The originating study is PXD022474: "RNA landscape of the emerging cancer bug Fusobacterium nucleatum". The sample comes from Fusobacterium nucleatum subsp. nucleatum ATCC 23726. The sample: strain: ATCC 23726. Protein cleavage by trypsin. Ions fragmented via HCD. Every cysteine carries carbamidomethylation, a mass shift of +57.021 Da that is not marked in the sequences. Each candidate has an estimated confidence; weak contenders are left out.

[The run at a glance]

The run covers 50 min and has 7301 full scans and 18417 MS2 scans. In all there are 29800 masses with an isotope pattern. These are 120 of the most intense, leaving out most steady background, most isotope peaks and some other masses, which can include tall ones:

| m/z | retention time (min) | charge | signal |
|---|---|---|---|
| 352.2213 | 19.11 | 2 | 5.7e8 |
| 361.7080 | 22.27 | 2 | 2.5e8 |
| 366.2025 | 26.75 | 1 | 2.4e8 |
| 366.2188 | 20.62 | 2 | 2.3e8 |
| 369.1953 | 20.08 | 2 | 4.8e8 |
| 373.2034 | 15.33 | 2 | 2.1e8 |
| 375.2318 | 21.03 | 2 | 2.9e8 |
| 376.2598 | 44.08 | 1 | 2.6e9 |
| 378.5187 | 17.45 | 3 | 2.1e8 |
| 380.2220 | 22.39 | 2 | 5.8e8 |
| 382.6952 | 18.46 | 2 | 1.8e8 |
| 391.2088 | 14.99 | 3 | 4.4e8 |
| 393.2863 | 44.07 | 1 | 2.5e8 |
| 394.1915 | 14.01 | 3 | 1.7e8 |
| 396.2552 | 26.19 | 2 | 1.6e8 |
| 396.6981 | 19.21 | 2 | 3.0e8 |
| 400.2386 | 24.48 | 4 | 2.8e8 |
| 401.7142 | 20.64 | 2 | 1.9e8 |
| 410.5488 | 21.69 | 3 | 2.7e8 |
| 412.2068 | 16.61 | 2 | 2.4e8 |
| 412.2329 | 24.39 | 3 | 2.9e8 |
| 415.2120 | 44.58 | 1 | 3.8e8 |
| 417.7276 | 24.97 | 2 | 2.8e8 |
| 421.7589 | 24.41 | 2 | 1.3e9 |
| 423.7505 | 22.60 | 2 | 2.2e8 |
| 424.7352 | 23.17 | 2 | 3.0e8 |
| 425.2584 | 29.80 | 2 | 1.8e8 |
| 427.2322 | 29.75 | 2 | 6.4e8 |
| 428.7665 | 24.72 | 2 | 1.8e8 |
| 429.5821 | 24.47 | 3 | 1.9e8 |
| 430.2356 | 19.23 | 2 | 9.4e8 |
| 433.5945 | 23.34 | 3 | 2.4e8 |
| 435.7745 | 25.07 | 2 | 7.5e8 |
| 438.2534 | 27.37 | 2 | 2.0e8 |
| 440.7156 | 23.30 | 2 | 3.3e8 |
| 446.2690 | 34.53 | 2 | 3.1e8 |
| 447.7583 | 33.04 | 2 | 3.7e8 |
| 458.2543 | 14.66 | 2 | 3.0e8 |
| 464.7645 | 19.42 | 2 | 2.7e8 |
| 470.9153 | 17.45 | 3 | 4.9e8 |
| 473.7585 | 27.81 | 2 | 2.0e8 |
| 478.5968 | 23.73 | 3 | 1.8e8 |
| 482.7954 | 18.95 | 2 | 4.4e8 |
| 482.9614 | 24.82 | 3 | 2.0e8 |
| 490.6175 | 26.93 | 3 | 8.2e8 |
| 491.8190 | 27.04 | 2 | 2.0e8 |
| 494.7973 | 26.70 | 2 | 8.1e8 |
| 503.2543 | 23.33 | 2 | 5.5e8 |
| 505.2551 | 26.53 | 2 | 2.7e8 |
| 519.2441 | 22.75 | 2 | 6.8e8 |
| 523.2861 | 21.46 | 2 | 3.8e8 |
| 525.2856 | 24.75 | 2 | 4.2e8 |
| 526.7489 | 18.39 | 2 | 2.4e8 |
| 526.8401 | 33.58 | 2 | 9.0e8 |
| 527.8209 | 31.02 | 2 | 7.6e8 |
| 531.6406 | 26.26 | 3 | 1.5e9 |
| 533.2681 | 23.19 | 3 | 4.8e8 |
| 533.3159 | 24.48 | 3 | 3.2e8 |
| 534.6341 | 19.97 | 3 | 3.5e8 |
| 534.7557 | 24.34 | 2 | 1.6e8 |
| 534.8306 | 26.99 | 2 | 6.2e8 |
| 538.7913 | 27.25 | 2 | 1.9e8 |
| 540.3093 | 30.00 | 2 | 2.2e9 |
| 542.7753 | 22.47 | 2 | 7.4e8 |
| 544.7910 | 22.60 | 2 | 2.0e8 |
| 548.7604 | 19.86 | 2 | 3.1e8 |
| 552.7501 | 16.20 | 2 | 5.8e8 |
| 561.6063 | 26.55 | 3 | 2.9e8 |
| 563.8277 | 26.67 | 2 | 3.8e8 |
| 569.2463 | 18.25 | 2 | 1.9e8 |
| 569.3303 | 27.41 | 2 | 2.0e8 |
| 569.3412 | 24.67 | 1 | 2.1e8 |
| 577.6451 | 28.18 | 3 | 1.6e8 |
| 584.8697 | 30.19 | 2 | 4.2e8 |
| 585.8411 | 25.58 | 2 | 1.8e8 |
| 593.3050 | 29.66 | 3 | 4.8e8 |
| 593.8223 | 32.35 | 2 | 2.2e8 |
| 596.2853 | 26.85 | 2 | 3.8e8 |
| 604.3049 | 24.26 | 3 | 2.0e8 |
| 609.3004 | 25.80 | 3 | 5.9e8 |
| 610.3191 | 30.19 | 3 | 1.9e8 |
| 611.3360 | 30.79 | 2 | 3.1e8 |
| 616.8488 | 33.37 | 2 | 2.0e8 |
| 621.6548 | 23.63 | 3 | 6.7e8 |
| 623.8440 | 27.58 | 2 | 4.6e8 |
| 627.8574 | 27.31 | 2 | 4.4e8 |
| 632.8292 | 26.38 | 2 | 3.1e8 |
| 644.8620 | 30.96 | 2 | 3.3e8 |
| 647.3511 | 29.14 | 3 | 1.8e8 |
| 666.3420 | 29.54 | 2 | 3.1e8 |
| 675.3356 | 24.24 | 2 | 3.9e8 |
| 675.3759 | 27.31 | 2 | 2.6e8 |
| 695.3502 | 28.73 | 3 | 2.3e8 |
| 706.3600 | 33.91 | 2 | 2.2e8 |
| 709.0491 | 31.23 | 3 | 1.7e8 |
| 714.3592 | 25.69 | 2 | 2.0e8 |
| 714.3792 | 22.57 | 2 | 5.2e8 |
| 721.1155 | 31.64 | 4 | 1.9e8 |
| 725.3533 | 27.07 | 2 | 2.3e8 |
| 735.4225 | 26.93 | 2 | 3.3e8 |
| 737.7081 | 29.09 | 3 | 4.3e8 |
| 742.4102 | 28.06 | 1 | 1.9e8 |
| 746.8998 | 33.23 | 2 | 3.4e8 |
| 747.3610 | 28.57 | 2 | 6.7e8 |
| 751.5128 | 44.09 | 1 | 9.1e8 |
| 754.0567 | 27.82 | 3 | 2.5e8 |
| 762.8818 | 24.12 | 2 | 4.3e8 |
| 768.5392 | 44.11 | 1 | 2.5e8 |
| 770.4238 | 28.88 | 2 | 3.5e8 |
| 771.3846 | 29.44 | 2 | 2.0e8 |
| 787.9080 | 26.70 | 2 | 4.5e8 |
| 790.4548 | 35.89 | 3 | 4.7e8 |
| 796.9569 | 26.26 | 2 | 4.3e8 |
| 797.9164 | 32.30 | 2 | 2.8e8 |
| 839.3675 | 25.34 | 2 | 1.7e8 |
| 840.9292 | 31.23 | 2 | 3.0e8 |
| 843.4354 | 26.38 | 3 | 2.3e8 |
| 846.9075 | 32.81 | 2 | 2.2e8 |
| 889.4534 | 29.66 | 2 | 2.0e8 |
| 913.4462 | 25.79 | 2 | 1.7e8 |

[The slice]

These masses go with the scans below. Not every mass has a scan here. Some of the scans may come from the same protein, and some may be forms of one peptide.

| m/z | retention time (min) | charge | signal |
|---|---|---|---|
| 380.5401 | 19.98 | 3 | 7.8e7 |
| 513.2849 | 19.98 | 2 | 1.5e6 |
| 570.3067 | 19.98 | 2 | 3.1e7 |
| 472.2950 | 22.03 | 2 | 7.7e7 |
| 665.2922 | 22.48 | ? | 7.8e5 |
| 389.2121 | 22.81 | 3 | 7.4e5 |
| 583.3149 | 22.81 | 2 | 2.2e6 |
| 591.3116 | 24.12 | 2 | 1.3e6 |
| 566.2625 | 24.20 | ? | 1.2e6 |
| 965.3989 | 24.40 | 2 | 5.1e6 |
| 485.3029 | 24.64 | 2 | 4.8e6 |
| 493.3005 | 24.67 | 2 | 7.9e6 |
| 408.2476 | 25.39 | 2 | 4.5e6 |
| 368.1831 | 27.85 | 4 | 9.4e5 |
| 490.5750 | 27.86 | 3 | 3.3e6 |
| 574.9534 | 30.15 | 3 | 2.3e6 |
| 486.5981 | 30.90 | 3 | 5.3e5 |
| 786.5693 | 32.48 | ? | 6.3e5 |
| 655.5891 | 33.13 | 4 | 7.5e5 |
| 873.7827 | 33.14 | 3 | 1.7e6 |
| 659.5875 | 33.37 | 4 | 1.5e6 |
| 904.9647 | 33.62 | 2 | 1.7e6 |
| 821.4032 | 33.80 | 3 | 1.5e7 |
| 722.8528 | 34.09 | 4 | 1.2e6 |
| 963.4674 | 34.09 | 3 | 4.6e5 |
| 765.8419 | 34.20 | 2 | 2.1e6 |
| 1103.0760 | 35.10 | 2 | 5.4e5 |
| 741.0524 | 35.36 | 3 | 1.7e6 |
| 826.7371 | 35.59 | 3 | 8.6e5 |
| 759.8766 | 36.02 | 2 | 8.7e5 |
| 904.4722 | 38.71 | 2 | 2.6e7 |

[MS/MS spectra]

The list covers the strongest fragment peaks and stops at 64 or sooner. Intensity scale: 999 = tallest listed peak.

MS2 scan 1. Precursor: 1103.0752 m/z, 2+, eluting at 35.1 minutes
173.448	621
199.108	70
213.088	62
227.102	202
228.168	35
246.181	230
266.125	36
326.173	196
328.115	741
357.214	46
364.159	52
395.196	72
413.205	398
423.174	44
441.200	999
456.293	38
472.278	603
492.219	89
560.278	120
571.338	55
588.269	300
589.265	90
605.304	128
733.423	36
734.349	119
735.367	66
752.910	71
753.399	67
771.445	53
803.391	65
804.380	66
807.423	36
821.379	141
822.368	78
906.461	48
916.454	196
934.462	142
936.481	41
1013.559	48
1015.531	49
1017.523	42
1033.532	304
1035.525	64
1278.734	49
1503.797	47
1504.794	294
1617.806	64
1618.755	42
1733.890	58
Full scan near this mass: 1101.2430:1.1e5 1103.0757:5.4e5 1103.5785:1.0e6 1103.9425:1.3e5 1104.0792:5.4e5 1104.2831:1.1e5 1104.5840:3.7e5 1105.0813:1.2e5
Peptide matches:
1. (+26.02)-ADDLFIPEHQLESIVPEVK (confidence 20%)
2. (+26.02)-ADDLFLPEHQLESIVPEVK (confidence 20%)
Source protein: Oxidoreductase, 2-nitropropane dioxygenase family protein (HMPREF0397_0307, D5RAS2), if the peptide is right
Ions assigned (first sequence): 199.108 [internal PE-CO] | 213.088 [b2] | 227.102 [internal PE] | 246.181 [y2] | 266.125 [internal HQ] | 326.173 [internal VPE] | 328.115 [b3] | 357.214 [y3-H2O] | 413.205 [a4] | 441.200 [b4] | 472.278 [y4] | 492.219 [internal PEHQ] | 560.278 [a5] | 571.338 [y5] | 588.269 [b5] | 605.304 [internal PEHQL] | 734.349 [internal PEHQLE] | 752.910 [y13 2+] | 1504.794 [y13] | 1617.806 [b14-NH3] | 1733.890 [b15]

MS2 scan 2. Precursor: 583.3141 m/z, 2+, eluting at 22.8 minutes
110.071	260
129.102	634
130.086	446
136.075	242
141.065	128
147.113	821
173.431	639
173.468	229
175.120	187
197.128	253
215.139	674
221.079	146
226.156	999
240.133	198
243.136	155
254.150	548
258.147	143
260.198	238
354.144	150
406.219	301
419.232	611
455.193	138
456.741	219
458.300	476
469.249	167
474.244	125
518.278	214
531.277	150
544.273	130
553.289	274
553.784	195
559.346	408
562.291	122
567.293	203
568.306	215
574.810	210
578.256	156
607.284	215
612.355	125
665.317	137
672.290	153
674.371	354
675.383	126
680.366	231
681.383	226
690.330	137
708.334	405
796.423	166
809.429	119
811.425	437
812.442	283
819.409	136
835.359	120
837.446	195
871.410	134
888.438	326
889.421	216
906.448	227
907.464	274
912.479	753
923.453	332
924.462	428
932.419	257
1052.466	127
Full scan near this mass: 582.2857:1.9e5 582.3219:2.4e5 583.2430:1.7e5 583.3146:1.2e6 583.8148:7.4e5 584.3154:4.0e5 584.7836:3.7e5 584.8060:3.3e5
Peptide matches:
1. (+26.02)-NLTHDTPTIK (confidence 90%)
Source protein: Oxidoreductase, 2-nitropropane dioxygenase family protein (HMPREF0397_0307, D5RAS2)
Ions assigned: 110.071 [H immonium] | 129.102 [y1-H2O] | 130.086 [y1-NH3] | 141.065 [b1] | 147.113 [y1] | 197.128 [internal LT-H2O] | 215.139 [internal LT] | 226.156 [a2] | 254.150 [b2] | 260.198 [y2] | 354.144 [internal THD] | 406.219 [y7 2+] | 456.741 [y8 2+] | 458.300 [y4] | 474.244 [b4-H2O] | 559.346 [y5] | 574.810 [precursor-NH3 2+] | 607.284 [b5] | 674.371 [y6] | 690.330 [b6-H2O] | 708.334 [b6] | 811.425 [y7] | 912.479 [y8]

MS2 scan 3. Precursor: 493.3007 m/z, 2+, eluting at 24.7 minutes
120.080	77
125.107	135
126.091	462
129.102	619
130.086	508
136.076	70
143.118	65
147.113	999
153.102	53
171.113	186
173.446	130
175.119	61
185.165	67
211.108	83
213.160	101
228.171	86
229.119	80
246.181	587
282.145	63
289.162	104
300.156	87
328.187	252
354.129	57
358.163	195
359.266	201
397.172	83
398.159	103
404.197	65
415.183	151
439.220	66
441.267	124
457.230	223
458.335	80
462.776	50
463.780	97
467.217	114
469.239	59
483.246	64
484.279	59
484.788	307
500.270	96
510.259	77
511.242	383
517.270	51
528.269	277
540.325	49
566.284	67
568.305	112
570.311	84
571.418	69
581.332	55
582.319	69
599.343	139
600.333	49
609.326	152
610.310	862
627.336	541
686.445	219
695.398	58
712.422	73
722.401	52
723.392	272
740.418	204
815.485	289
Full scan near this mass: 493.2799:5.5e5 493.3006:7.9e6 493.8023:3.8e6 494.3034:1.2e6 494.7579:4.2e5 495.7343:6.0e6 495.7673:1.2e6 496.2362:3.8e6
Peptide matches:
1. (+42.01)-KEDIVIVK (confidence 90%)
Source protein: Oxidoreductase, 2-nitropropane dioxygenase family protein (HMPREF0397_0307, D5RAS2)
Ions assigned: 129.102 [y1-H2O] | 130.086 [y1-NH3] | 143.118 [a1] | 147.113 [y1] | 171.113 [b1] | 185.165 [internal IV-CO] | 213.160 [internal IV] | 228.171 [y2-H2O] | 229.119 [internal DI] | 246.181 [y2] | 282.145 [b2-H2O] | 300.156 [b2] | 328.187 [internal DIV] | 358.163 [internal EDI] | 359.266 [y3] | 397.172 [b3-H2O] | 398.159 [b3-NH3] | 415.183 [b3] | 441.267 [internal DIVI] | 457.230 [internal EDIV] | 458.335 [y4] | 484.788 [precursor-NH3 2+] | 500.270 [a4] | 510.259 [b4-H2O] | 511.242 [b4-NH3] | 528.269 [b4] | 571.418 [y5] | 599.343 [a5] | 609.326 [b5-H2O] | 610.310 [b5-NH3] | 627.336 [b5] | 686.445 [y6] | 712.422 [a6] | 722.401 [b6-H2O] | 723.392 [b6-NH3] | 740.418 [b6] | 815.485 [y7]

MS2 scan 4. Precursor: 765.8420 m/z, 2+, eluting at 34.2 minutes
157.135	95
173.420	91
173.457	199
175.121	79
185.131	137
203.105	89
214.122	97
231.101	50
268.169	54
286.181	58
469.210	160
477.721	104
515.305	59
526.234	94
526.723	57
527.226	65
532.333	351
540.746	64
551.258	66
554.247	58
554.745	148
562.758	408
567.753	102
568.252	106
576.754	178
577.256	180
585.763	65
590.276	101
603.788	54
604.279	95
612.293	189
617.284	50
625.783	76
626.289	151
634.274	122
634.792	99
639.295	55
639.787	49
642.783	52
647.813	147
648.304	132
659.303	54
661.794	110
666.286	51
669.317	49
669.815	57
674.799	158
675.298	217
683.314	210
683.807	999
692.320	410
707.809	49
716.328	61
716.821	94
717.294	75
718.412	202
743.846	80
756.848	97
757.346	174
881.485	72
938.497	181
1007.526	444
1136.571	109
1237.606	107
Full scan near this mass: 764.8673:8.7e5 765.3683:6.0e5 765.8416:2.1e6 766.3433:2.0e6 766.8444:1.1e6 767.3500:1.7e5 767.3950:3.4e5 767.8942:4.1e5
Peptide matches: none found

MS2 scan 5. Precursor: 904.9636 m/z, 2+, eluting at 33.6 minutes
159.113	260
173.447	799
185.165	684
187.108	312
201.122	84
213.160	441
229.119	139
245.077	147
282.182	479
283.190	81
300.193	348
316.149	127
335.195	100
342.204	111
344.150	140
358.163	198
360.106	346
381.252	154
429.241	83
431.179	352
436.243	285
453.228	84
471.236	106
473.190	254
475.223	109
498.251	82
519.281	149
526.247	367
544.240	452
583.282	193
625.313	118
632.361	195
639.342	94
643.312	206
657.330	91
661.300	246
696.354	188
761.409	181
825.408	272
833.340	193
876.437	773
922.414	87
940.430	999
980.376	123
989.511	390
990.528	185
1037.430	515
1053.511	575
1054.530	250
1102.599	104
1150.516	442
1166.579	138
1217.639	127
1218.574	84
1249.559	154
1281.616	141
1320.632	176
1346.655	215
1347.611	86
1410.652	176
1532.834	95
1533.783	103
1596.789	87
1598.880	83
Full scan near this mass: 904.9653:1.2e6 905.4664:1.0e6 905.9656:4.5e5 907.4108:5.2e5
Peptide matches:
1. LVSVEDLIN(+0.98)ELM(+15.99)TSTK (confidence 99%)
Source protein: Oxidoreductase, 2-nitropropane dioxygenase family protein (HMPREF0397_0307, D5RAS2)
Ions assigned: 185.165 [a2] | 213.160 [b2] | 282.182 [b3-H2O] | 300.193 [b3] | 316.149 [internal SVE] | 335.195 [y3] | 342.204 [internal DLI] | 358.163 [internal EDL] | 381.252 [b4-H2O] | 431.179 [internal SVED] | 436.243 [y4] | 519.281 [y5-CH4SO] | 583.282 [y5] | 625.313 [b6-H2O] | 632.361 [y6-CH4SO] | 696.354 [y6] | 761.409 [y7-CH4SO] | 825.408 [y7] | 876.437 [y8-CH4SO] | 922.414 [y8-H2O] | 940.430 [y8] | 989.511 [y9-CH4SO] | 1053.511 [y9] | 1102.599 [y10-CH4SO] | 1166.579 [y10] | 1281.616 [y11] | 1410.652 [y12] | 1596.789 [y14]

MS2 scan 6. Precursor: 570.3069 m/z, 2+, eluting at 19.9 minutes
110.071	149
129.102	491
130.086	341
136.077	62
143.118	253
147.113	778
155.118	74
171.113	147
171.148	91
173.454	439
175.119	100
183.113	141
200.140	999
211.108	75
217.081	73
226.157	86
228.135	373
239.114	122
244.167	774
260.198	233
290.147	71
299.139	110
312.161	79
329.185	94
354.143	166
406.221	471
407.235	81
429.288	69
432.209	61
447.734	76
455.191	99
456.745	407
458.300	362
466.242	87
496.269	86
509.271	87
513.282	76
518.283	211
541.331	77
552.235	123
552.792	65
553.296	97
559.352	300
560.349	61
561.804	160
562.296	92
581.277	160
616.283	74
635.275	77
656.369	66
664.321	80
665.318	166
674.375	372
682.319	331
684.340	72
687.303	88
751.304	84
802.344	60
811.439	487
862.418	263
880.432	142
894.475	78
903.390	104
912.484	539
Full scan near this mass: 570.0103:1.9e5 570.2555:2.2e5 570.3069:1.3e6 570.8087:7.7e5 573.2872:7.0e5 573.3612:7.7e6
Compared with scan 2, the neutral mass is about 26.01 Da lighter. The peaks in common include that scan's y2, y4, y5, y6, y7, y7 2+, y8 and y8 2+. Shifted by that mass: that scan's b2 to 228.135, b5 to 581.277, b6 to 682.319.
Peptide matches:
1. NLTHDTPTIK (confidence 99%)
Source protein: Oxidoreductase, 2-nitropropane dioxygenase family protein (HMPREF0397_0307, D5RAS2)
Ions assigned: 110.071 [H immonium] | 129.102 [y1-H2O] | 130.086 [y1-NH3] | 147.113 [y1] | 200.140 [a2] | 211.108 [b2-NH3] | 217.081 [internal DT] | 228.135 [b2] | 239.114 [internal TH] | 260.198 [y2] | 312.161 [b3-NH3] | 329.185 [b3] | 354.143 [internal THD] | 406.221 [y7 2+] | 447.734 [y8-H2O 2+] | 455.191 [internal THDT] | 456.745 [y8 2+] | 458.300 [y4] | 466.242 [b4] | 513.282 [y9 2+] | 541.331 [y5-H2O] | 559.352 [y5] | 561.804 [precursor-NH3 2+] | 581.277 [b5] | 656.369 [y6-H2O] | 674.375 [y6] | 682.319 [b6] | 811.439 [y7] | 862.418 [b8-H2O] | 880.432 [b8] | 894.475 [y8-H2O] | 912.484 [y8]

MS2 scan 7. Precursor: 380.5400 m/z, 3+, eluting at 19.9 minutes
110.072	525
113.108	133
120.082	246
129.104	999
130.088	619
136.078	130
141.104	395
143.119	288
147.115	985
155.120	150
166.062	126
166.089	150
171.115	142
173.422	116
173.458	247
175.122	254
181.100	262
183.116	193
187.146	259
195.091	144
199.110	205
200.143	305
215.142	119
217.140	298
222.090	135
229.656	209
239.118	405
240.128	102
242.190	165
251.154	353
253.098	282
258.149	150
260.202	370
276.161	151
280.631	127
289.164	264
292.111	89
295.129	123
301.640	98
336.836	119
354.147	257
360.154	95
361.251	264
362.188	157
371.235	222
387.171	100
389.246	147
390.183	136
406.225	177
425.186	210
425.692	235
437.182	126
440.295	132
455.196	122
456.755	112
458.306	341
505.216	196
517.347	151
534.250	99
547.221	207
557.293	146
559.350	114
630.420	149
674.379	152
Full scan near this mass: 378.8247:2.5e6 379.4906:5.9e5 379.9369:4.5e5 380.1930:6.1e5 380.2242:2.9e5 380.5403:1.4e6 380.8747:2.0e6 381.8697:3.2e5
The same neutral mass as scan 6, at another charge and at about the same time. Recurring here: scan 6's y1, y2, y4, y5, y6, y7 2+ and y8 2+.
Peptide matches:
1. NLTHDTPTIK (confidence 99%)
Source protein: Oxidoreductase, 2-nitropropane dioxygenase family protein (HMPREF0397_0307, D5RAS2)
Ions assigned: 110.072 [H immonium] | 129.104 [y1-H2O] | 130.088 [y1-NH3] | 147.115 [y1] | 200.143 [a2] | 229.656 [y4 2+] | 242.190 [y2-H2O] | 260.202 [y2] | 354.147 [internal THD] | 361.251 [y3] | 406.225 [y7 2+] | 440.295 [y4-H2O] | 455.196 [internal THDT] | 456.755 [y8 2+] | 458.306 [y4] | 559.350 [y5] | 674.379 [y6]

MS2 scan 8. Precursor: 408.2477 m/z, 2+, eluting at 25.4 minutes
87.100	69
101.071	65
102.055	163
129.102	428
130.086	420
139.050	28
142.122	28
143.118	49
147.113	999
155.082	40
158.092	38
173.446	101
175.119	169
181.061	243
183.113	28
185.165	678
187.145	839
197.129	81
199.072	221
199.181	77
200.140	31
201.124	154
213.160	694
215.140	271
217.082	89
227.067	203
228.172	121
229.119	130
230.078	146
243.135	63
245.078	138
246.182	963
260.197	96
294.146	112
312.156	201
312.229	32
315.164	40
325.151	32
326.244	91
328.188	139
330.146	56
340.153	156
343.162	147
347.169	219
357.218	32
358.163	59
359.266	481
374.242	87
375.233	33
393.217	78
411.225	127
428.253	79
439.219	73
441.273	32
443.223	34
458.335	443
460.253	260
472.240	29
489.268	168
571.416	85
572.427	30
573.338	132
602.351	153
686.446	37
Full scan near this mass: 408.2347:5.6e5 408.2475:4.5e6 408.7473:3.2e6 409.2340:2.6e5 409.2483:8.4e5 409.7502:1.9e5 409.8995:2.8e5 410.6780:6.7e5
Relative to scan 3, the neutral mass is about 170.11 Da lighter. Shared peaks include that scan's y1, y2, y3, y4, y5 and y6. Shifted by that mass: that scan's b3 to 245.078 (b2 here), b4 to 358.163 (b3 here).
Peptide matches:
1. EDIVIVK (confidence 99%)
Source protein: Oxidoreductase, 2-nitropropane dioxygenase family protein (HMPREF0397_0307, D5RAS2)
Ions assigned: 102.055 [a1] | 129.102 [y1-H2O] | 130.086 [y1-NH3] | 147.113 [y1] | 217.082 [a2] | 227.067 [b2-H2O] | 228.172 [y2-H2O] | 245.078 [b2] | 246.182 [y2] | 312.229 [internal VIV] | 326.244 [internal IVI] | 328.188 [internal DIV] | 340.153 [b3-H2O] | 358.163 [b3] | 359.266 [y3] | 439.219 [b4-H2O] | 441.273 [internal DIVI] | 458.335 [y4] | 571.416 [y5] | 686.446 [y6]

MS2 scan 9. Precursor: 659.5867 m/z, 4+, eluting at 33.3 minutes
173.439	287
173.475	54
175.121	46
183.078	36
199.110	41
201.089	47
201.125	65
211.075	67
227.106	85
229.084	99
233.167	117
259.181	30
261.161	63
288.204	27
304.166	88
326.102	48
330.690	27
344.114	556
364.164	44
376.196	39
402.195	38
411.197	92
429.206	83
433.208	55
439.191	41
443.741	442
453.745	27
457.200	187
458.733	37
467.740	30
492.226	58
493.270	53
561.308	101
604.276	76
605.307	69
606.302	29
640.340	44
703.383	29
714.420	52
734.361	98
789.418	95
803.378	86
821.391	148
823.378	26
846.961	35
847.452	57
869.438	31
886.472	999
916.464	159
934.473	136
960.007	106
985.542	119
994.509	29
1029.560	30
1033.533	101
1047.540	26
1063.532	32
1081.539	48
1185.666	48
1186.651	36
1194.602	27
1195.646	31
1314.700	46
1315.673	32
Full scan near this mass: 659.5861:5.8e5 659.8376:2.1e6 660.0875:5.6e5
Peptide matches:
1. (+42.01)-ADDLFIPEHQLESIVPEVKEER (confidence 45%)
2. (+42.01)-ADDLFLPEHQLESIVPEVKEER (confidence 45%)
Source protein: Oxidoreductase, 2-nitropropane dioxygenase family protein (HMPREF0397_0307, D5RAS2)
Ions assigned (first sequence): 175.121 [y1] | 199.110 [internal PE-CO] | 201.089 [a2] | 201.125 [internal SI] | 211.075 [b2-H2O] | 227.106 [internal PE] | 229.084 [b2] | 233.167 [internal LF-CO] | 261.161 [internal LF] | 304.166 [y2] | 326.102 [b3-H2O] | 330.690 [y5 2+] | 344.114 [b3] | 364.164 [internal PEH] | 433.208 [y3] | 439.191 [b4-H2O] | 443.741 [y7 2+] | 457.200 [b4] | 492.226 [internal PEHQ] | 493.270 [y8 2+] | 561.308 [y4] | 604.276 [b5] | 605.307 [internal PEHQL] | 640.340 [y16 3+] | 789.418 [y6] | 846.961 [y14 2+] | 869.438 [y7-NH3] | 886.472 [y7] | 960.007 [y16 2+] | 985.542 [y8] | 1185.666 [y10] | 1195.646 [y20-NH3 2+] | 1314.700 [y11]

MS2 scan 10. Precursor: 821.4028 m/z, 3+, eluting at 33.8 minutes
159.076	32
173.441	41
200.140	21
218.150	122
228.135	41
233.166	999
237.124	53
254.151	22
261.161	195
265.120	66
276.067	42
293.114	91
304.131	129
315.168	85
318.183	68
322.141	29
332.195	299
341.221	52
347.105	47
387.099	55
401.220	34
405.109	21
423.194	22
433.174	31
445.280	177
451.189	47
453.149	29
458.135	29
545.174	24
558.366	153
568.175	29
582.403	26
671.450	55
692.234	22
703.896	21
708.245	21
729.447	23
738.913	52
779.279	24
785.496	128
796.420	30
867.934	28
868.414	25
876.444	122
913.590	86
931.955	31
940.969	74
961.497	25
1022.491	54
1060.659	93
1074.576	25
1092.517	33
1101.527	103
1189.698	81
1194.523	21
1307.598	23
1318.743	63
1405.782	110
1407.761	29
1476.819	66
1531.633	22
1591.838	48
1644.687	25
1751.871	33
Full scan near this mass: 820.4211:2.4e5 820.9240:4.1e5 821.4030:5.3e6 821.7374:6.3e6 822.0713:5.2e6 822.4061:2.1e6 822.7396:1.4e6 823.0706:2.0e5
Peptide matches:
1. FIGTYECDASEEFKNILINAK (confidence 99%)
Source protein: Oxidoreductase, 2-nitropropane dioxygenase family protein (HMPREF0397_0307, D5RAS2)
Ions assigned: 159.076 [internal GT] | 200.140 [y2-H2O] | 218.150 [y2] | 228.135 [internal NI] | 233.166 [a2] | 237.124 [internal TY-CO] | 261.161 [b2] | 265.120 [internal TY] | 276.067 [internal CD] | 293.114 [internal YE] | 304.131 [internal GTY-H2O] | 315.168 [y3-NH3] | 318.183 [b3] | 322.141 [internal GTY] | 332.195 [y3] | 341.221 [internal NIL] | 347.105 [internal CDA] | 387.099 [internal ECD-H2O] | 401.220 [b4-H2O] | 405.109 [internal ECD] | 445.280 [y4] | 451.189 [internal GTYE] | 453.149 [internal YEC] | 558.366 [y5] | 568.175 [internal YECD] | 671.450 [y6] | 738.913 [y13 2+] | 785.496 [y7] | 796.420 [y14 2+] | 867.934 [y15-NH3 2+] | 876.444 [y15 2+] | 913.590 [y8] | 931.955 [y16-H2O 2+] | 940.969 [y16 2+] | 1022.491 [y17 2+] | 1060.659 [y9] | 1092.517 [y19-H2O 2+] | 1101.527 [y19 2+] | 1189.698 [y10] | 1318.743 [y11] | 1405.782 [y12] | 1476.819 [y13] | 1531.633 [b13-H2O] | 1591.838 [y14] | 1751.871 [y15]

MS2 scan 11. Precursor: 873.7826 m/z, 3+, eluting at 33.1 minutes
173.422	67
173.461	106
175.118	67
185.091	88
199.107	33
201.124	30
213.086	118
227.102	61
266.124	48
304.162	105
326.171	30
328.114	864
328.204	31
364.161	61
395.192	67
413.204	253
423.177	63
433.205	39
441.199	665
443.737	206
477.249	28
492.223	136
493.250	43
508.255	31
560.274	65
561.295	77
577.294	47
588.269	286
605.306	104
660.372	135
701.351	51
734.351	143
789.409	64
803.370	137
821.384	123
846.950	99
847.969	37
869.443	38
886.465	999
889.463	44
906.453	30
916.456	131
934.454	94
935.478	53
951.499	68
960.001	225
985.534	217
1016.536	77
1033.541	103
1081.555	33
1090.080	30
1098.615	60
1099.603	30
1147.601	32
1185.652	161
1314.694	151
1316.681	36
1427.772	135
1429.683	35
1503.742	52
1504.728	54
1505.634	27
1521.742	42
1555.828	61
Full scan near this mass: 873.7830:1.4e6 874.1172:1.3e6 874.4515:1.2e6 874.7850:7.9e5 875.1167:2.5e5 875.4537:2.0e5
Peptide matches:
1. (+26.02)-ADDLFIPEHQLESIVPEVKEER (confidence 45%)
2. (+26.02)-ADDLFLPEHQLESIVPEVKEER (confidence 45%)
Source protein: Oxidoreductase, 2-nitropropane dioxygenase family protein (HMPREF0397_0307, D5RAS2)
Ions assigned (first sequence): 175.118 [y1] | 185.091 [a2] | 199.107 [internal PE-CO] | 201.124 [internal SI] | 213.086 [b2] | 227.102 [internal PE] | 266.124 [internal HQ] | 304.162 [y2] | 326.171 [internal VPE] | 328.114 [b3] | 364.161 [internal PEH] | 413.204 [a4] | 433.205 [y3] | 441.199 [b4] | 443.737 [y7 2+] | 477.249 [internal IPEH] | 492.223 [internal PEHQ] | 508.255 [internal EHQL] | 560.274 [a5] | 561.295 [y4] | 588.269 [b5] | 605.306 [internal PEHQL] | 660.372 [y5] | 701.351 [b6] | 734.351 [internal PEHQLE] | 789.409 [y6] | 846.950 [y14 2+] | 869.443 [y7-NH3] | 886.465 [y7] | 951.499 [y16-NH3 2+] | 960.001 [y16 2+] | 985.534 [y8] | 1016.536 [y17 2+] | 1081.555 [y18-NH3 2+] | 1090.080 [y18 2+] | 1098.615 [y9] | 1185.652 [y10] | 1314.694 [y11] | 1427.772 [y12] | 1521.742 [b13] | 1555.828 [y13]

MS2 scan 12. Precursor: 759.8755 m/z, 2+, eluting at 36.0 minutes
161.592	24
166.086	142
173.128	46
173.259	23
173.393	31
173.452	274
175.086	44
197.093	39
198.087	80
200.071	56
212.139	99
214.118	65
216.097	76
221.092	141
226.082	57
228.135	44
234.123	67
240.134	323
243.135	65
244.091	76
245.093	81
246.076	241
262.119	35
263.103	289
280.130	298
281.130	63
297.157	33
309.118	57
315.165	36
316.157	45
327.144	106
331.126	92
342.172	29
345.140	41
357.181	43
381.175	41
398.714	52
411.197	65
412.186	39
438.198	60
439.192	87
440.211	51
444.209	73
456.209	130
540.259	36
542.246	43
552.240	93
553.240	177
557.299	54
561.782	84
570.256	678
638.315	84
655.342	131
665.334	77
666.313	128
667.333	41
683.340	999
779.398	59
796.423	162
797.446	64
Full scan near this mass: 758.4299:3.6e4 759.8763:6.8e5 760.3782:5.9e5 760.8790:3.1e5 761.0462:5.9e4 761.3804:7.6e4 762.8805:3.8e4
Peptide matches:
1. (+26.02)-VNSENIIENTVNF (confidence 90%)
Source protein: Oxidoreductase, 2-nitropropane dioxygenase family protein (HMPREF0397_0307, D5RAS2)
Ions assigned: 166.086 [y1] | 198.087 [internal NT-H2O] | 212.139 [a2] | 214.118 [internal VN] | 216.097 [internal NT] | 228.135 [internal NI] | 240.134 [b2] | 243.135 [internal IE] | 262.119 [y2-H2O] | 263.103 [y2-NH3] | 280.130 [y2] | 297.157 [internal NTV-H2O] | 315.165 [internal NTV] | 331.126 [internal NSE] | 345.140 [internal ENT] | 438.198 [b4-H2O] | 444.209 [internal SENI] | 456.209 [b4] | 552.240 [b5-H2O] | 570.256 [b5] | 655.342 [a6] | 665.334 [b6-H2O] | 666.313 [b6-NH3] | 683.340 [b6] | 779.398 [b7-NH3] | 796.423 [b7]

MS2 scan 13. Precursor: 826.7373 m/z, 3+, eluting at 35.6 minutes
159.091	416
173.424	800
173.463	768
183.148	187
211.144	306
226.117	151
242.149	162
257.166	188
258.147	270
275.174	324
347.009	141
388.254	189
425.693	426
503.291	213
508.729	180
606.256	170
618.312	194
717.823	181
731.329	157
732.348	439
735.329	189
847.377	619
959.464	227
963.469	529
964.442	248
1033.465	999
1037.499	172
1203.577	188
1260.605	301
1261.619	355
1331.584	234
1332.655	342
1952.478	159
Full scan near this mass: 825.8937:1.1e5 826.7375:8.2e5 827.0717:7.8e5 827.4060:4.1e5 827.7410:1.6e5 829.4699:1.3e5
Peptide matches:
1. DKW(+3.99)GDFPIIAAGGIWDNDDIQK (confidence 80%)
Source protein: Oxidoreductase, 2-nitropropane dioxygenase family protein (HMPREF0397_0307, D5RAS2), if the peptide is right
Ions assigned: 159.091 [W immonium] | 211.144 [internal PI] | 226.117 [b2-H2O] | 258.147 [y2-NH3] | 275.174 [y2] | 388.254 [y3] | 425.693 [b7 2+] | 503.291 [y4] | 508.729 [y8-NH3 2+] | 606.256 [b5] | 618.312 [y5] | 732.348 [y6] | 735.329 [b6-H2O] | 847.377 [y7] | 963.469 [b8] | 1033.465 [y8] | 1203.577 [y10] | 1260.605 [y11] | 1261.619 [y11 isotope] | 1332.655 [b13]

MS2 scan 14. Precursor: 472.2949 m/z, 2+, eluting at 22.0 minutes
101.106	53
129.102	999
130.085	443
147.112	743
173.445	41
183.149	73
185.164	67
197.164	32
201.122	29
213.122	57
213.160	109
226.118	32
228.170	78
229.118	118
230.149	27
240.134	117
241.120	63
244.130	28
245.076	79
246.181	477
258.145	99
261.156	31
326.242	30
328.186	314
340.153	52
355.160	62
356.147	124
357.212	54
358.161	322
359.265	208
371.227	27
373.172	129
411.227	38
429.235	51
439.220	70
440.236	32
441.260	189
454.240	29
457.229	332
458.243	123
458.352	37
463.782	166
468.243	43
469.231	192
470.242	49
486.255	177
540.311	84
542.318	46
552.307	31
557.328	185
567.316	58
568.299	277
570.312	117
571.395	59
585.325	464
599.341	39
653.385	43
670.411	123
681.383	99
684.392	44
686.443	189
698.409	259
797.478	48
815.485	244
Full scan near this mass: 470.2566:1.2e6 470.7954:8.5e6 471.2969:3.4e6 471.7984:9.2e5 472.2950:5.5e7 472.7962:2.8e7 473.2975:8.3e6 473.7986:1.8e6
Compared with scan 3, the neutral mass is about 42.01 Da lighter. Shared peaks include that scan's y1, y2, y3, y6 and y7. Moved by the same mass: scan 3's b2 to 258.145, b3 to 373.172, b4 to 486.255, b5 to 585.325, b6 to 698.409.
Peptide matches:
1. KEDIVIVK (confidence 99%)
Source protein: Oxidoreductase, 2-nitropropane dioxygenase family protein (HMPREF0397_0307, D5RAS2)
Ions assigned: 101.106 [a1] | 129.102 [y1-H2O] | 130.085 [y1-NH3] | 147.112 [y1] | 185.164 [internal IV-CO] | 201.122 [internal DI-CO] | 213.160 [internal IV] | 228.170 [y2-H2O] | 229.118 [internal DI] | 230.149 [a2] | 240.134 [b2-H2O] | 241.120 [b2-NH3] | 245.076 [internal ED] | 246.181 [y2] | 258.145 [b2] | 326.242 [internal IVI] | 328.186 [internal DIV] | 340.153 [internal EDI-H2O] | 355.160 [b3-H2O] | 356.147 [b3-NH3] | 358.161 [internal EDI] | 359.265 [y3] | 373.172 [b3] | 457.229 [internal EDIV] | 463.782 [precursor-NH3 2+] | 468.243 [b4-H2O] | 469.231 [b4-NH3] | 486.255 [b4] | 557.328 [a5] | 567.316 [b5-H2O] | 568.299 [b5-NH3] | 585.325 [b5] | 670.411 [a6] | 681.383 [b6-NH3] | 686.443 [y6] | 698.409 [b6] | 797.478 [b7] | 815.485 [y7]

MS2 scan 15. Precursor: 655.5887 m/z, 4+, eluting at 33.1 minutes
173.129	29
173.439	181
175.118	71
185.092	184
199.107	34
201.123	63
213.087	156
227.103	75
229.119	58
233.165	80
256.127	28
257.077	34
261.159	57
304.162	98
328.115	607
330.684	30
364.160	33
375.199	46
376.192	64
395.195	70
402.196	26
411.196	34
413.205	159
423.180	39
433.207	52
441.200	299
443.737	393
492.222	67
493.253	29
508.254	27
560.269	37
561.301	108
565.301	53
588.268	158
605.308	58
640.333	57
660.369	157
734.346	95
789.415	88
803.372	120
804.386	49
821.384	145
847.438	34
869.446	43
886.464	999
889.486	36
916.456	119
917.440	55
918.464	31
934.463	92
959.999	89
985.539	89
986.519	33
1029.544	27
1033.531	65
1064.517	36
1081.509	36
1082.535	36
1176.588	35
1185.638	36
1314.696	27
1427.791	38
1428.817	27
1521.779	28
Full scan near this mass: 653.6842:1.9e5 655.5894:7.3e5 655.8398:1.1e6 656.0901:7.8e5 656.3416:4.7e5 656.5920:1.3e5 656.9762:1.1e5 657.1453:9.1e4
Peptide matches:
1. (+26.02)-ADDLFIPEHQLESIVPEVKEER (confidence 45%)
2. (+26.02)-ADDLFLPEHQLESIVPEVKEER (confidence 45%)
Source protein: Oxidoreductase, 2-nitropropane dioxygenase family protein (HMPREF0397_0307, D5RAS2)
Ions assigned (first sequence): 173.129 [internal SI-CO] | 175.118 [y1] | 185.092 [a2] | 199.107 [internal PE-CO] | 201.123 [internal SI] | 213.087 [b2] | 227.103 [internal PE] | 229.119 [internal DL] | 233.165 [internal LF-CO] | 261.159 [internal LF] | 304.162 [y2] | 328.115 [b3] | 330.684 [y5 2+] | 364.160 [internal PEH] | 413.205 [a4] | 433.207 [y3] | 441.200 [b4] | 443.737 [y7 2+] | 492.222 [internal PEHQ] | 508.254 [internal EHQL] | 560.269 [a5] | 561.301 [y4] | 588.268 [b5] | 605.308 [internal PEHQL] | 640.333 [y16 3+] | 660.369 [y5] | 734.346 [internal PEHQLE] | 789.415 [y6] | 869.446 [y7-NH3] | 886.464 [y7] | 959.999 [y16 2+] | 985.539 [y8] | 1064.517 [b9] | 1185.638 [y10] | 1314.696 [y11] | 1427.791 [y12]

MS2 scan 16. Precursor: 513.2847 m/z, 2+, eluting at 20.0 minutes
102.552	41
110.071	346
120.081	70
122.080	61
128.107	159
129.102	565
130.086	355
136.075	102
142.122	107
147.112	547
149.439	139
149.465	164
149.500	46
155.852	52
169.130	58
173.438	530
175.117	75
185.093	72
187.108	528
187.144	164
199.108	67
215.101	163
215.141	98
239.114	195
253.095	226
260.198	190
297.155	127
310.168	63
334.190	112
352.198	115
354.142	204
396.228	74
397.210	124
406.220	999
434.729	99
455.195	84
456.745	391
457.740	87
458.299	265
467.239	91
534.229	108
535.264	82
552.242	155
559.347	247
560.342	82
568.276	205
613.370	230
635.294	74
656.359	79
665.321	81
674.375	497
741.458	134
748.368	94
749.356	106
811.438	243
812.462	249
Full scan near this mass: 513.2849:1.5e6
Relative to scan 7, this peptide measures about 114.04 Da lighter. The two peak together, so the shorter may have broken off the longer in the ion source. Recurring here: that scan's y1, y2, y4, y5, y6, y7 2+ and y8 2+.
Peptide matches:
1. LTHDTPTIK (confidence 99%)
Source protein: Oxidoreductase, 2-nitropropane dioxygenase family protein (HMPREF0397_0307, D5RAS2)
Ions assigned: 110.071 [H immonium] | 129.102 [y1-H2O] | 130.086 [y1-NH3] | 147.112 [y1] | 187.144 [a2] | 199.108 [internal TP] | 215.141 [b2] | 239.114 [internal TH] | 253.095 [internal HD] | 260.198 [y2] | 334.190 [b3-H2O] | 352.198 [b3] | 354.142 [internal THD] | 397.210 [y7-H2O 2+] | 406.220 [y7 2+] | 456.745 [y8 2+] | 458.299 [y4] | 559.347 [y5] | 568.276 [b5] | 656.359 [y6-H2O] | 665.321 [b6] | 674.375 [y6] | 748.368 [b7-H2O] | 811.438 [y7]

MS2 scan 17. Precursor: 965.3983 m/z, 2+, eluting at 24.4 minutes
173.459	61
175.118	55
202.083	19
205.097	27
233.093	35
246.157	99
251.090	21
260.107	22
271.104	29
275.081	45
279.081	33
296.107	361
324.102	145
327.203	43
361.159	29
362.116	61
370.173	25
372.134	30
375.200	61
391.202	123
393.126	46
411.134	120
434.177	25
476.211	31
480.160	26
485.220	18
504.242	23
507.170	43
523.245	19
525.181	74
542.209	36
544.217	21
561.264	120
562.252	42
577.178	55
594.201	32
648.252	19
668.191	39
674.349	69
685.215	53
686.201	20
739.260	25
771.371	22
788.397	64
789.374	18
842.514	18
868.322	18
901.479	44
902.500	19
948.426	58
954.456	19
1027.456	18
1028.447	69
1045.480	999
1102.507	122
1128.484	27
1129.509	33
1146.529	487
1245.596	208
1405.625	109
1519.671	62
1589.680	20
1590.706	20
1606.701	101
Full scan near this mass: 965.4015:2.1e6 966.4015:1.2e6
Peptide matches:
1. CYSNCVTPCNLGEEAR (confidence 99%)
Source protein: Oxidoreductase, 2-nitropropane dioxygenase family protein (HMPREF0397_0307, D5RAS2)
Ions assigned: 175.118 [y1] | 202.083 [internal SN] | 246.157 [y2] | 260.107 [internal CV] | 275.081 [internal NC] | 296.107 [a2] | 324.102 [b2] | 361.159 [internal CVT] | 362.116 [internal SNC] | 372.134 [internal PCN] | 375.200 [y3] | 393.126 [b3-H2O] | 411.134 [b3] | 485.220 [internal PCNL] | 504.242 [y4] | 507.170 [b4-H2O] | 523.245 [y9 2+] | 525.181 [b4] | 561.264 [y5] | 668.191 [b5-NH3] | 674.349 [y6] | 685.215 [b5] | 771.371 [y7-NH3] | 788.397 [y7] | 948.426 [y8] | 1027.456 [y9-H2O] | 1028.447 [y9-NH3] | 1045.480 [y9] | 1129.509 [y10-NH3] | 1146.529 [y10] | 1245.596 [y11] | 1405.625 [y12] | 1519.671 [y13] | 1589.680 [y14-NH3] | 1606.701 [y14]

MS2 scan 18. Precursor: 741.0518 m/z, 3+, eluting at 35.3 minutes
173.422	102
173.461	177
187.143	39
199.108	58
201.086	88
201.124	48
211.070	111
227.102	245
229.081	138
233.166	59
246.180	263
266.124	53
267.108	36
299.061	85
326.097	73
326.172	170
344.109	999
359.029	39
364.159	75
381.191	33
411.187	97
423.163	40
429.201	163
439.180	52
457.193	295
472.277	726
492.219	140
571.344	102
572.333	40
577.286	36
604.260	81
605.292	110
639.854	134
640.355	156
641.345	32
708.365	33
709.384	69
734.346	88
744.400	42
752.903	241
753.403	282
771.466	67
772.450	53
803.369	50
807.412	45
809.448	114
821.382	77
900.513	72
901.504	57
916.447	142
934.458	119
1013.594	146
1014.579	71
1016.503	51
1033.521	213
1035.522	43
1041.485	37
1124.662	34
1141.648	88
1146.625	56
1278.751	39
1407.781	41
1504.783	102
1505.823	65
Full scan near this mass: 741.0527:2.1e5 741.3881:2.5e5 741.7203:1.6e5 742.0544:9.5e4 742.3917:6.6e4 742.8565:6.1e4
Peptide matches:
1. (+42.01)-ADDLFIPEHQLESIVPEVK (confidence 45%)
2. (+42.01)-ADDLFLPEHQLESIVPEVK (confidence 45%)
Source protein: Oxidoreductase, 2-nitropropane dioxygenase family protein (HMPREF0397_0307, D5RAS2)
Ions assigned (first sequence): 199.108 [internal PE-CO] | 201.086 [a2] | 201.124 [internal SI] | 211.070 [b2-H2O] | 227.102 [internal PE] | 229.081 [b2] | 246.180 [y2] | 266.124 [internal HQ] | 267.108 [internal EH] | 326.097 [b3-H2O] | 326.172 [internal VPE] | 344.109 [b3] | 364.159 [internal PEH] | 429.201 [a4] | 439.180 [b4-H2O] | 457.193 [b4] | 472.277 [y4] | 492.219 [internal PEHQ] | 571.344 [y5] | 604.260 [b5] | 639.854 [y11 2+] | 640.355 [y11 2+ isotope] | 734.346 [internal PEHQLE] | 744.400 [y13-NH3 2+] | 752.903 [y13 2+] | 753.403 [y13 2+ isotope] | 771.466 [y7] | 809.448 [y14 2+] | 900.513 [y8] | 1013.594 [y9] | 1141.648 [y10] | 1504.783 [y13]

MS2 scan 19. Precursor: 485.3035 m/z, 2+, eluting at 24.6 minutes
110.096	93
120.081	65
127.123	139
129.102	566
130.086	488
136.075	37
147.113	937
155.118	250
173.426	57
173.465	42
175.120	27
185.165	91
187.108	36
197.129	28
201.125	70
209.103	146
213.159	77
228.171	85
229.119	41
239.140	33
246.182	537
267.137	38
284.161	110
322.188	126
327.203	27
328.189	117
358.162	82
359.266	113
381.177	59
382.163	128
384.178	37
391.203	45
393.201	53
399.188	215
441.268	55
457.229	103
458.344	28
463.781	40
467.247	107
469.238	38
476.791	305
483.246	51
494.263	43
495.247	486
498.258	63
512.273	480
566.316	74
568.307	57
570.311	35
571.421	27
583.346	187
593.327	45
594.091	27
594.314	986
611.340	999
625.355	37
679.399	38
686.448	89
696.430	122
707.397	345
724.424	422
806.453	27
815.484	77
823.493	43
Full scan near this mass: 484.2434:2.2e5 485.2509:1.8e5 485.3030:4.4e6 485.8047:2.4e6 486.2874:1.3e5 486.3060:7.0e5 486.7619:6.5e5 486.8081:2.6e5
Against scan 14, the neutral mass is about 26.02 Da heavier. Recurring here: that scan's y1, y2, y3, y6 and y7. Moved by the same mass: that scan's b2 to 284.161, b3 to 399.188, b4 to 512.273, b5 to 611.340, b6 to 724.424.
Peptide matches:
1. (+26.02)-KEDIVIVK (confidence 90%)
Source protein: Oxidoreductase, 2-nitropropane dioxygenase family protein (HMPREF0397_0307, D5RAS2)
Ions assigned: 127.123 [a1] | 129.102 [y1-H2O] | 130.086 [y1-NH3] | 147.113 [y1] | 155.118 [b1] | 185.165 [internal IV-CO] | 201.125 [internal DI-CO] | 213.159 [internal IV] | 228.171 [y2-H2O] | 229.119 [internal DI] | 246.182 [y2] | 267.137 [b2-NH3] | 284.161 [b2] | 328.189 [internal DIV] | 358.162 [internal EDI] | 359.266 [y3] | 381.177 [b3-H2O] | 382.163 [b3-NH3] | 399.188 [b3] | 441.268 [internal DIVI] | 457.229 [internal EDIV] | 476.791 [precursor-NH3 2+] | 494.263 [b4-H2O] | 495.247 [b4-NH3] | 512.273 [b4] | 571.421 [y5] | 583.346 [a5] | 593.327 [b5-H2O] | 594.314 [b5-NH3] | 611.340 [b5] | 686.448 [y6] | 696.430 [a6] | 707.397 [b6-NH3] | 724.424 [b6] | 815.484 [y7] | 823.493 [b7]

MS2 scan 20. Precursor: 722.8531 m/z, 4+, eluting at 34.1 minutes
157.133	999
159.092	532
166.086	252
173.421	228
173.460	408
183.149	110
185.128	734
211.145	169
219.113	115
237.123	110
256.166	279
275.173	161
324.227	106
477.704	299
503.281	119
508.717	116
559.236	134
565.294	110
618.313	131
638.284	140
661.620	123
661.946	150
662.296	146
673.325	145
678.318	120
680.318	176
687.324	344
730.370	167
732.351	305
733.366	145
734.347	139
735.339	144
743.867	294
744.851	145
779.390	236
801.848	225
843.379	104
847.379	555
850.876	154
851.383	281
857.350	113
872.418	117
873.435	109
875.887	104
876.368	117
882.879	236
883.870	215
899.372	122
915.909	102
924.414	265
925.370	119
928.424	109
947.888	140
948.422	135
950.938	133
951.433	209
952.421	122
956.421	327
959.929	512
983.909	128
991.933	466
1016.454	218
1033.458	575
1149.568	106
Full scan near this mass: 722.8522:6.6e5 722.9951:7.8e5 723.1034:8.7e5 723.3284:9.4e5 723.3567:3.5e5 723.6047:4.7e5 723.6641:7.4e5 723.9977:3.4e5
Peptide matches:
1. EERDKWGDFPIIAAGGIWDNDDIQK (confidence 90%)
Source protein: Oxidoreductase, 2-nitropropane dioxygenase family protein (HMPREF0397_0307, D5RAS2)
Ions assigned: 159.092 [W immonium] | 256.166 [internal IAA] | 275.173 [y2] | 324.227 [internal PII] | 503.281 [y4] | 508.717 [b8 2+] | 618.313 [y5] | 678.318 [b11-H2O 2+] | 687.324 [b11 2+] | 732.351 [y6] | 743.867 [b12 2+] | 779.390 [b13 2+] | 847.379 [y7] | 1016.454 [b8] | 1033.458 [y8]

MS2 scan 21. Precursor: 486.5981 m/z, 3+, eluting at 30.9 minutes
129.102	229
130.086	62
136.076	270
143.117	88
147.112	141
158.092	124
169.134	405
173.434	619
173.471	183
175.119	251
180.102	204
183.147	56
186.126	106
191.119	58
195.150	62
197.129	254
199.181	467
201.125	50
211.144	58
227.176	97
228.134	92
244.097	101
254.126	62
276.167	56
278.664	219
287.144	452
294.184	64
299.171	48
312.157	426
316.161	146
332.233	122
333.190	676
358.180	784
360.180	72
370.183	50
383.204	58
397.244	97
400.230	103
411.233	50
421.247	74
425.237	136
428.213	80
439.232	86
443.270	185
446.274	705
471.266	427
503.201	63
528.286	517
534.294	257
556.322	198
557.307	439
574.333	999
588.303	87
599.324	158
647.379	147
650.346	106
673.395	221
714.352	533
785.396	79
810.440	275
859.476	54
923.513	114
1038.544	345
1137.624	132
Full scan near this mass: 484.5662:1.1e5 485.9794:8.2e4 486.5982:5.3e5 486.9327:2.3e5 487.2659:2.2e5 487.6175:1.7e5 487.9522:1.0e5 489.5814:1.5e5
Peptide matches:
1. (+26.02)-IM(+15.99)ALGADAVQLGTR (confidence 90%)
Source protein: Oxidoreductase, 2-nitropropane dioxygenase family protein (HMPREF0397_0307, D5RAS2)
Ions assigned: 158.092 [y1-NH3] | 175.119 [y1] | 228.134 [internal VQ] | 276.167 [y2] | 278.664 [y5-H2O 2+] | 287.144 [b2] | 294.184 [b3-CH4SO] | 299.171 [internal AVQ] | 316.161 [y3-NH3] | 333.190 [y3] | 358.180 [b3] | 443.270 [a4] | 446.274 [y4] | 471.266 [b4] | 528.286 [b5] | 556.322 [y5-H2O] | 557.307 [y5-NH3] | 574.333 [y5] | 599.324 [b6] | 673.395 [y6] | 714.352 [b7] | 785.396 [b8]

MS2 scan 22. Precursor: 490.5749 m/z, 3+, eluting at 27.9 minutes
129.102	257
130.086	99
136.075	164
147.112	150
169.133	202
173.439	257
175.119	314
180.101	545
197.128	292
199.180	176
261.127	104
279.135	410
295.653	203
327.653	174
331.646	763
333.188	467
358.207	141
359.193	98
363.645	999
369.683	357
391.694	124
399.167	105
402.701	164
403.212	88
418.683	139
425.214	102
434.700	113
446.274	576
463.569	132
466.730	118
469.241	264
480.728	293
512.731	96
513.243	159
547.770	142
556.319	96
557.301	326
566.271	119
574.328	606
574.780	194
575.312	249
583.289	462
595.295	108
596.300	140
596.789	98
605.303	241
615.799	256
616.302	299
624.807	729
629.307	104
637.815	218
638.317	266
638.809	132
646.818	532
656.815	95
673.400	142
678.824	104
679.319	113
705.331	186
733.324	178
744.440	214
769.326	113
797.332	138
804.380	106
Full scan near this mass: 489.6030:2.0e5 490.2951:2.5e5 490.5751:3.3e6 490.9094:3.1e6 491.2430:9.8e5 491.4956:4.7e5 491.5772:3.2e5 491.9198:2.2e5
Relative to scan 21, this peptide measures about 11.93 Da heavier. Recurring here: that scan's y1, y3, y4, y5 and y6. Shifted by that mass: that scan's b8 to 797.332.
Peptide matches:
1. IM(+15.99)ALGADAVQLGTR + a calcium ion in place of two protons (+37.947 Da) (site open) (confidence 90%)
Source protein: Oxidoreductase, 2-nitropropane dioxygenase family protein (HMPREF0397_0307, D5RAS2)
Ions assigned: 175.119 [y1] | 197.128 [b2-CH4SO] | 261.127 [b2] | 333.188 [y3] | 446.274 [y4] | 469.241 [precursor-CH4SO 3+] | 513.243 [y10 2+] | 556.319 [y5-H2O] | 557.301 [y5-NH3] | 574.328 [y5] | 596.300 [y12-H2O 2+] | 596.789 [y12-NH3 2+] | 605.303 [y12 2+] | 646.818 [y13-CH4SO 2+] | 673.400 [y6] | 678.824 [y13 2+] | 733.324 [b8-CH4SO] | 744.440 [y7] | 769.326 [a8] | 797.332 [b8]

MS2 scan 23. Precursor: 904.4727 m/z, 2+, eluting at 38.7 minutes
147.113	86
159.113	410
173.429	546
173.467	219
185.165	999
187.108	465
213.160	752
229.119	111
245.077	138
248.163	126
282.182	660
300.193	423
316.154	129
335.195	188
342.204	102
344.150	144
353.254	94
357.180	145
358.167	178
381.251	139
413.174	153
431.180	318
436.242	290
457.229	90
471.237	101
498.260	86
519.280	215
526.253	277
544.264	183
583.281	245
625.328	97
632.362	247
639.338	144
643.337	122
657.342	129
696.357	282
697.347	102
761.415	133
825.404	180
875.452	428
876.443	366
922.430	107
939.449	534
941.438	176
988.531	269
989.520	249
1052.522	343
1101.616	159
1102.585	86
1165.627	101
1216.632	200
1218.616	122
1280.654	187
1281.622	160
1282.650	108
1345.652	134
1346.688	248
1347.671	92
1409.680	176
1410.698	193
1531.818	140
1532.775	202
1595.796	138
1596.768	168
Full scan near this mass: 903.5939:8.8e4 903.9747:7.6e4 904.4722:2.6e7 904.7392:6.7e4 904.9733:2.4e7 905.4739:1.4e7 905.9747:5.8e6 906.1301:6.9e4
Relative to scan 5, this peptide measures about 0.98 Da lighter. Shared peaks include scan 5's b2, b3, y3, y4, y5, y6 and y7. Shifted by that mass: scan 5's y8 to 939.449, y9 to 1052.522, y11 to 1280.654, y12 to 1409.680, y14 to 1595.796.
Peptide matches:
1. LVSVEDLINELM(+15.99)TSTK (confidence 99%)
Source protein: Oxidoreductase, 2-nitropropane dioxygenase family protein (HMPREF0397_0307, D5RAS2)
Ions assigned: 147.113 [y1] | 159.113 [internal VS-CO] | 185.165 [a2] | 187.108 [internal VS] | 213.160 [b2] | 229.119 [internal VE] | 245.077 [internal ED] | 248.163 [y2] | 282.182 [b3-H2O] | 300.193 [b3] | 316.154 [internal SVE] | 335.195 [y3] | 342.204 [internal DLI] | 357.180 [internal INE] | 381.251 [b4-H2O] | 431.180 [internal SVED] | 436.242 [y4] | 457.229 [internal VEDL] | 519.280 [y5-CH4SO] | 583.281 [y5] | 625.328 [b6-H2O] | 632.362 [y6-CH4SO] | 643.337 [b6] | 696.357 [y6] | 825.404 [y7] | 875.452 [y8-CH4SO] | 922.430 [y8-NH3] | 939.449 [y8] | 988.531 [y9-CH4SO] | 1052.522 [y9] | 1101.616 [y10-CH4SO] | 1165.627 [y10] | 1280.654 [y11] | 1409.680 [y12] | 1595.796 [y14]

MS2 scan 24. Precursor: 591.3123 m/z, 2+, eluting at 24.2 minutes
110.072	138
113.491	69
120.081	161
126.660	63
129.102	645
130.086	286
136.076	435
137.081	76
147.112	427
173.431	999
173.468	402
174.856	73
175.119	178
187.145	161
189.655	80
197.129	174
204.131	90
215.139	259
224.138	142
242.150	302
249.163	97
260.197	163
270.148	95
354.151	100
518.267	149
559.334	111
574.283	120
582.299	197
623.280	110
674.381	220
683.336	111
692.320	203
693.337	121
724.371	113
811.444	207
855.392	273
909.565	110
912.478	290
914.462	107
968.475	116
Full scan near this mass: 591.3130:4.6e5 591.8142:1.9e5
Against scan 6, this peptide measures about 42.01 Da heavier. Recurring here: scan 6's y1, y2, y6, y7 and y8. Shifted by that mass: scan 6's b2 to 270.148, b5 to 623.280.
Peptide matches:
1. (+42.01)-NLTHDTPTIK (confidence 85%)
Source protein: Oxidoreductase, 2-nitropropane dioxygenase family protein (HMPREF0397_0307, D5RAS2)
Ions assigned: 110.072 [H immonium] | 129.102 [y1-H2O] | 130.086 [y1-NH3] | 147.112 [y1] | 242.150 [a2] | 260.197 [y2] | 270.148 [b2] | 354.151 [b6-NH3 2+] | 518.267 [b9 2+] | 559.334 [y5] | 582.299 [precursor-H2O 2+] | 623.280 [b5] | 674.381 [y6] | 811.444 [y7] | 912.478 [y8]

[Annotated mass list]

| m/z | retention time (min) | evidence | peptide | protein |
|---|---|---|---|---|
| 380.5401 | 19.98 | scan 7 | NLTHDTPTIK | Oxidoreductase, 2-nitropropane dioxygenase family protein (D5RAS2) |
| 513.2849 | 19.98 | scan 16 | LTHDTPTIK | Oxidoreductase, 2-nitropropane dioxygenase family protein (D5RAS2) |
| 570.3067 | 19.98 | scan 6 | NLTHDTPTIK | Oxidoreductase, 2-nitropropane dioxygenase family protein (D5RAS2) |
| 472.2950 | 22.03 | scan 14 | KEDIVIVK | Oxidoreductase, 2-nitropropane dioxygenase family protein (D5RAS2) |
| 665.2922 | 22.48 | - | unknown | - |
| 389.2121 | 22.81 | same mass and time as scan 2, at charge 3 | (+26.02)-NLTHDTPTIK | Oxidoreductase, 2-nitropropane dioxygenase family protein (D5RAS2) |
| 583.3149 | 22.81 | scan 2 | (+26.02)-NLTHDTPTIK | Oxidoreductase, 2-nitropropane dioxygenase family protein (D5RAS2) |
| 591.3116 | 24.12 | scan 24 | (+42.01)-NLTHDTPTIK | Oxidoreductase, 2-nitropropane dioxygenase family protein (D5RAS2) |
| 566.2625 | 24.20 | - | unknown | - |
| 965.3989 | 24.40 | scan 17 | CYSNCVTPCNLGEEAR | Oxidoreductase, 2-nitropropane dioxygenase family protein (D5RAS2) |
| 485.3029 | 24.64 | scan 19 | (+26.02)-KEDIVIVK | Oxidoreductase, 2-nitropropane dioxygenase family protein (D5RAS2) |
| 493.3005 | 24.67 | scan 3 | (+42.01)-KEDIVIVK | Oxidoreductase, 2-nitropropane dioxygenase family protein (D5RAS2) |
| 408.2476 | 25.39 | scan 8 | EDIVIVK | Oxidoreductase, 2-nitropropane dioxygenase family protein (D5RAS2) |
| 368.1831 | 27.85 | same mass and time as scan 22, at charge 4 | IM(+15.99)ALGADAVQLGTR and a calcium ion in place of two protons (+37.947 Da), position not fixed by the fragments | Oxidoreductase, 2-nitropropane dioxygenase family protein (D5RAS2) |
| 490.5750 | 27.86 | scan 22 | IM(+15.99)ALGADAVQLGTR with a calcium ion in place of two protons (+37.947 Da) (unlocalised) | Oxidoreductase, 2-nitropropane dioxygenase family protein (D5RAS2) |
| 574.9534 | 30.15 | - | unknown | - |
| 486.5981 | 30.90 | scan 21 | (+26.02)-IM(+15.99)ALGADAVQLGTR | Oxidoreductase, 2-nitropropane dioxygenase family protein (D5RAS2) |
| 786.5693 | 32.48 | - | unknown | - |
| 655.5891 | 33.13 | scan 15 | (+26.02)-ADDLFIPEHQLESIVPEVKEER (I or L uncertain) | Oxidoreductase, 2-nitropropane dioxygenase family protein (D5RAS2) |
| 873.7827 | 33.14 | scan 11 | (+26.02)-ADDLFIPEHQLESIVPEVKEER (I or L uncertain) | Oxidoreductase, 2-nitropropane dioxygenase family protein (D5RAS2) |
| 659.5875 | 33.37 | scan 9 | (+42.01)-ADDLFIPEHQLESIVPEVKEER (I or L uncertain) | Oxidoreductase, 2-nitropropane dioxygenase family protein (D5RAS2) |
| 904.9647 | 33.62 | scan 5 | LVSVEDLIN(+0.98)ELM(+15.99)TSTK | Oxidoreductase, 2-nitropropane dioxygenase family protein (D5RAS2) |
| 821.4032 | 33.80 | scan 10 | FIGTYECDASEEFKNILINAK | Oxidoreductase, 2-nitropropane dioxygenase family protein (D5RAS2) |
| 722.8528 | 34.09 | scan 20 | EERDKWGDFPIIAAGGIWDNDDIQK | Oxidoreductase, 2-nitropropane dioxygenase family protein (D5RAS2) |
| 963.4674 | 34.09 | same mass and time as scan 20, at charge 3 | EERDKWGDFPIIAAGGIWDNDDIQK | Oxidoreductase, 2-nitropropane dioxygenase family protein (D5RAS2) |
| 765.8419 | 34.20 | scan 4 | unknown | - |
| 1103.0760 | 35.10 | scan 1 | (+26.02)-ADDLFIPEHQLESIVPEVK (only a guess) | Oxidoreductase, 2-nitropropane dioxygenase family protein (D5RAS2), if the peptide is right |
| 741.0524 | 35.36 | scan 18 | (+42.01)-ADDLFIPEHQLESIVPEVK (I or L uncertain) | Oxidoreductase, 2-nitropropane dioxygenase family protein (D5RAS2) |
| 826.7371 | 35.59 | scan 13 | DKW(+3.99)GDFPIIAAGGIWDNDDIQK (uncertain) | Oxidoreductase, 2-nitropropane dioxygenase family protein (D5RAS2), if the peptide is right |
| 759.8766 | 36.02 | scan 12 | (+26.02)-VNSENIIENTVNF | Oxidoreductase, 2-nitropropane dioxygenase family protein (D5RAS2) |
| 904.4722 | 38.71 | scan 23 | LVSVEDLINELM(+15.99)TSTK | Oxidoreductase, 2-nitropropane dioxygenase family protein (D5RAS2) |

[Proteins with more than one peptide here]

- Scans 2, 3, 5, 6, 7, 8, 9, 10, 11, 12, 14, 15, 16, 17, 18, 19, 20, 21, 22, 23 and 24: 12 peptides of Oxidoreductase, 2-nitropropane dioxygenase family protein (HMPREF0397_0307, D5RAS2). These scans cover residues 185-271, 288-313, 348-363 and 370-382 of its 382 residues. Scans 1 and 13 may belong here too.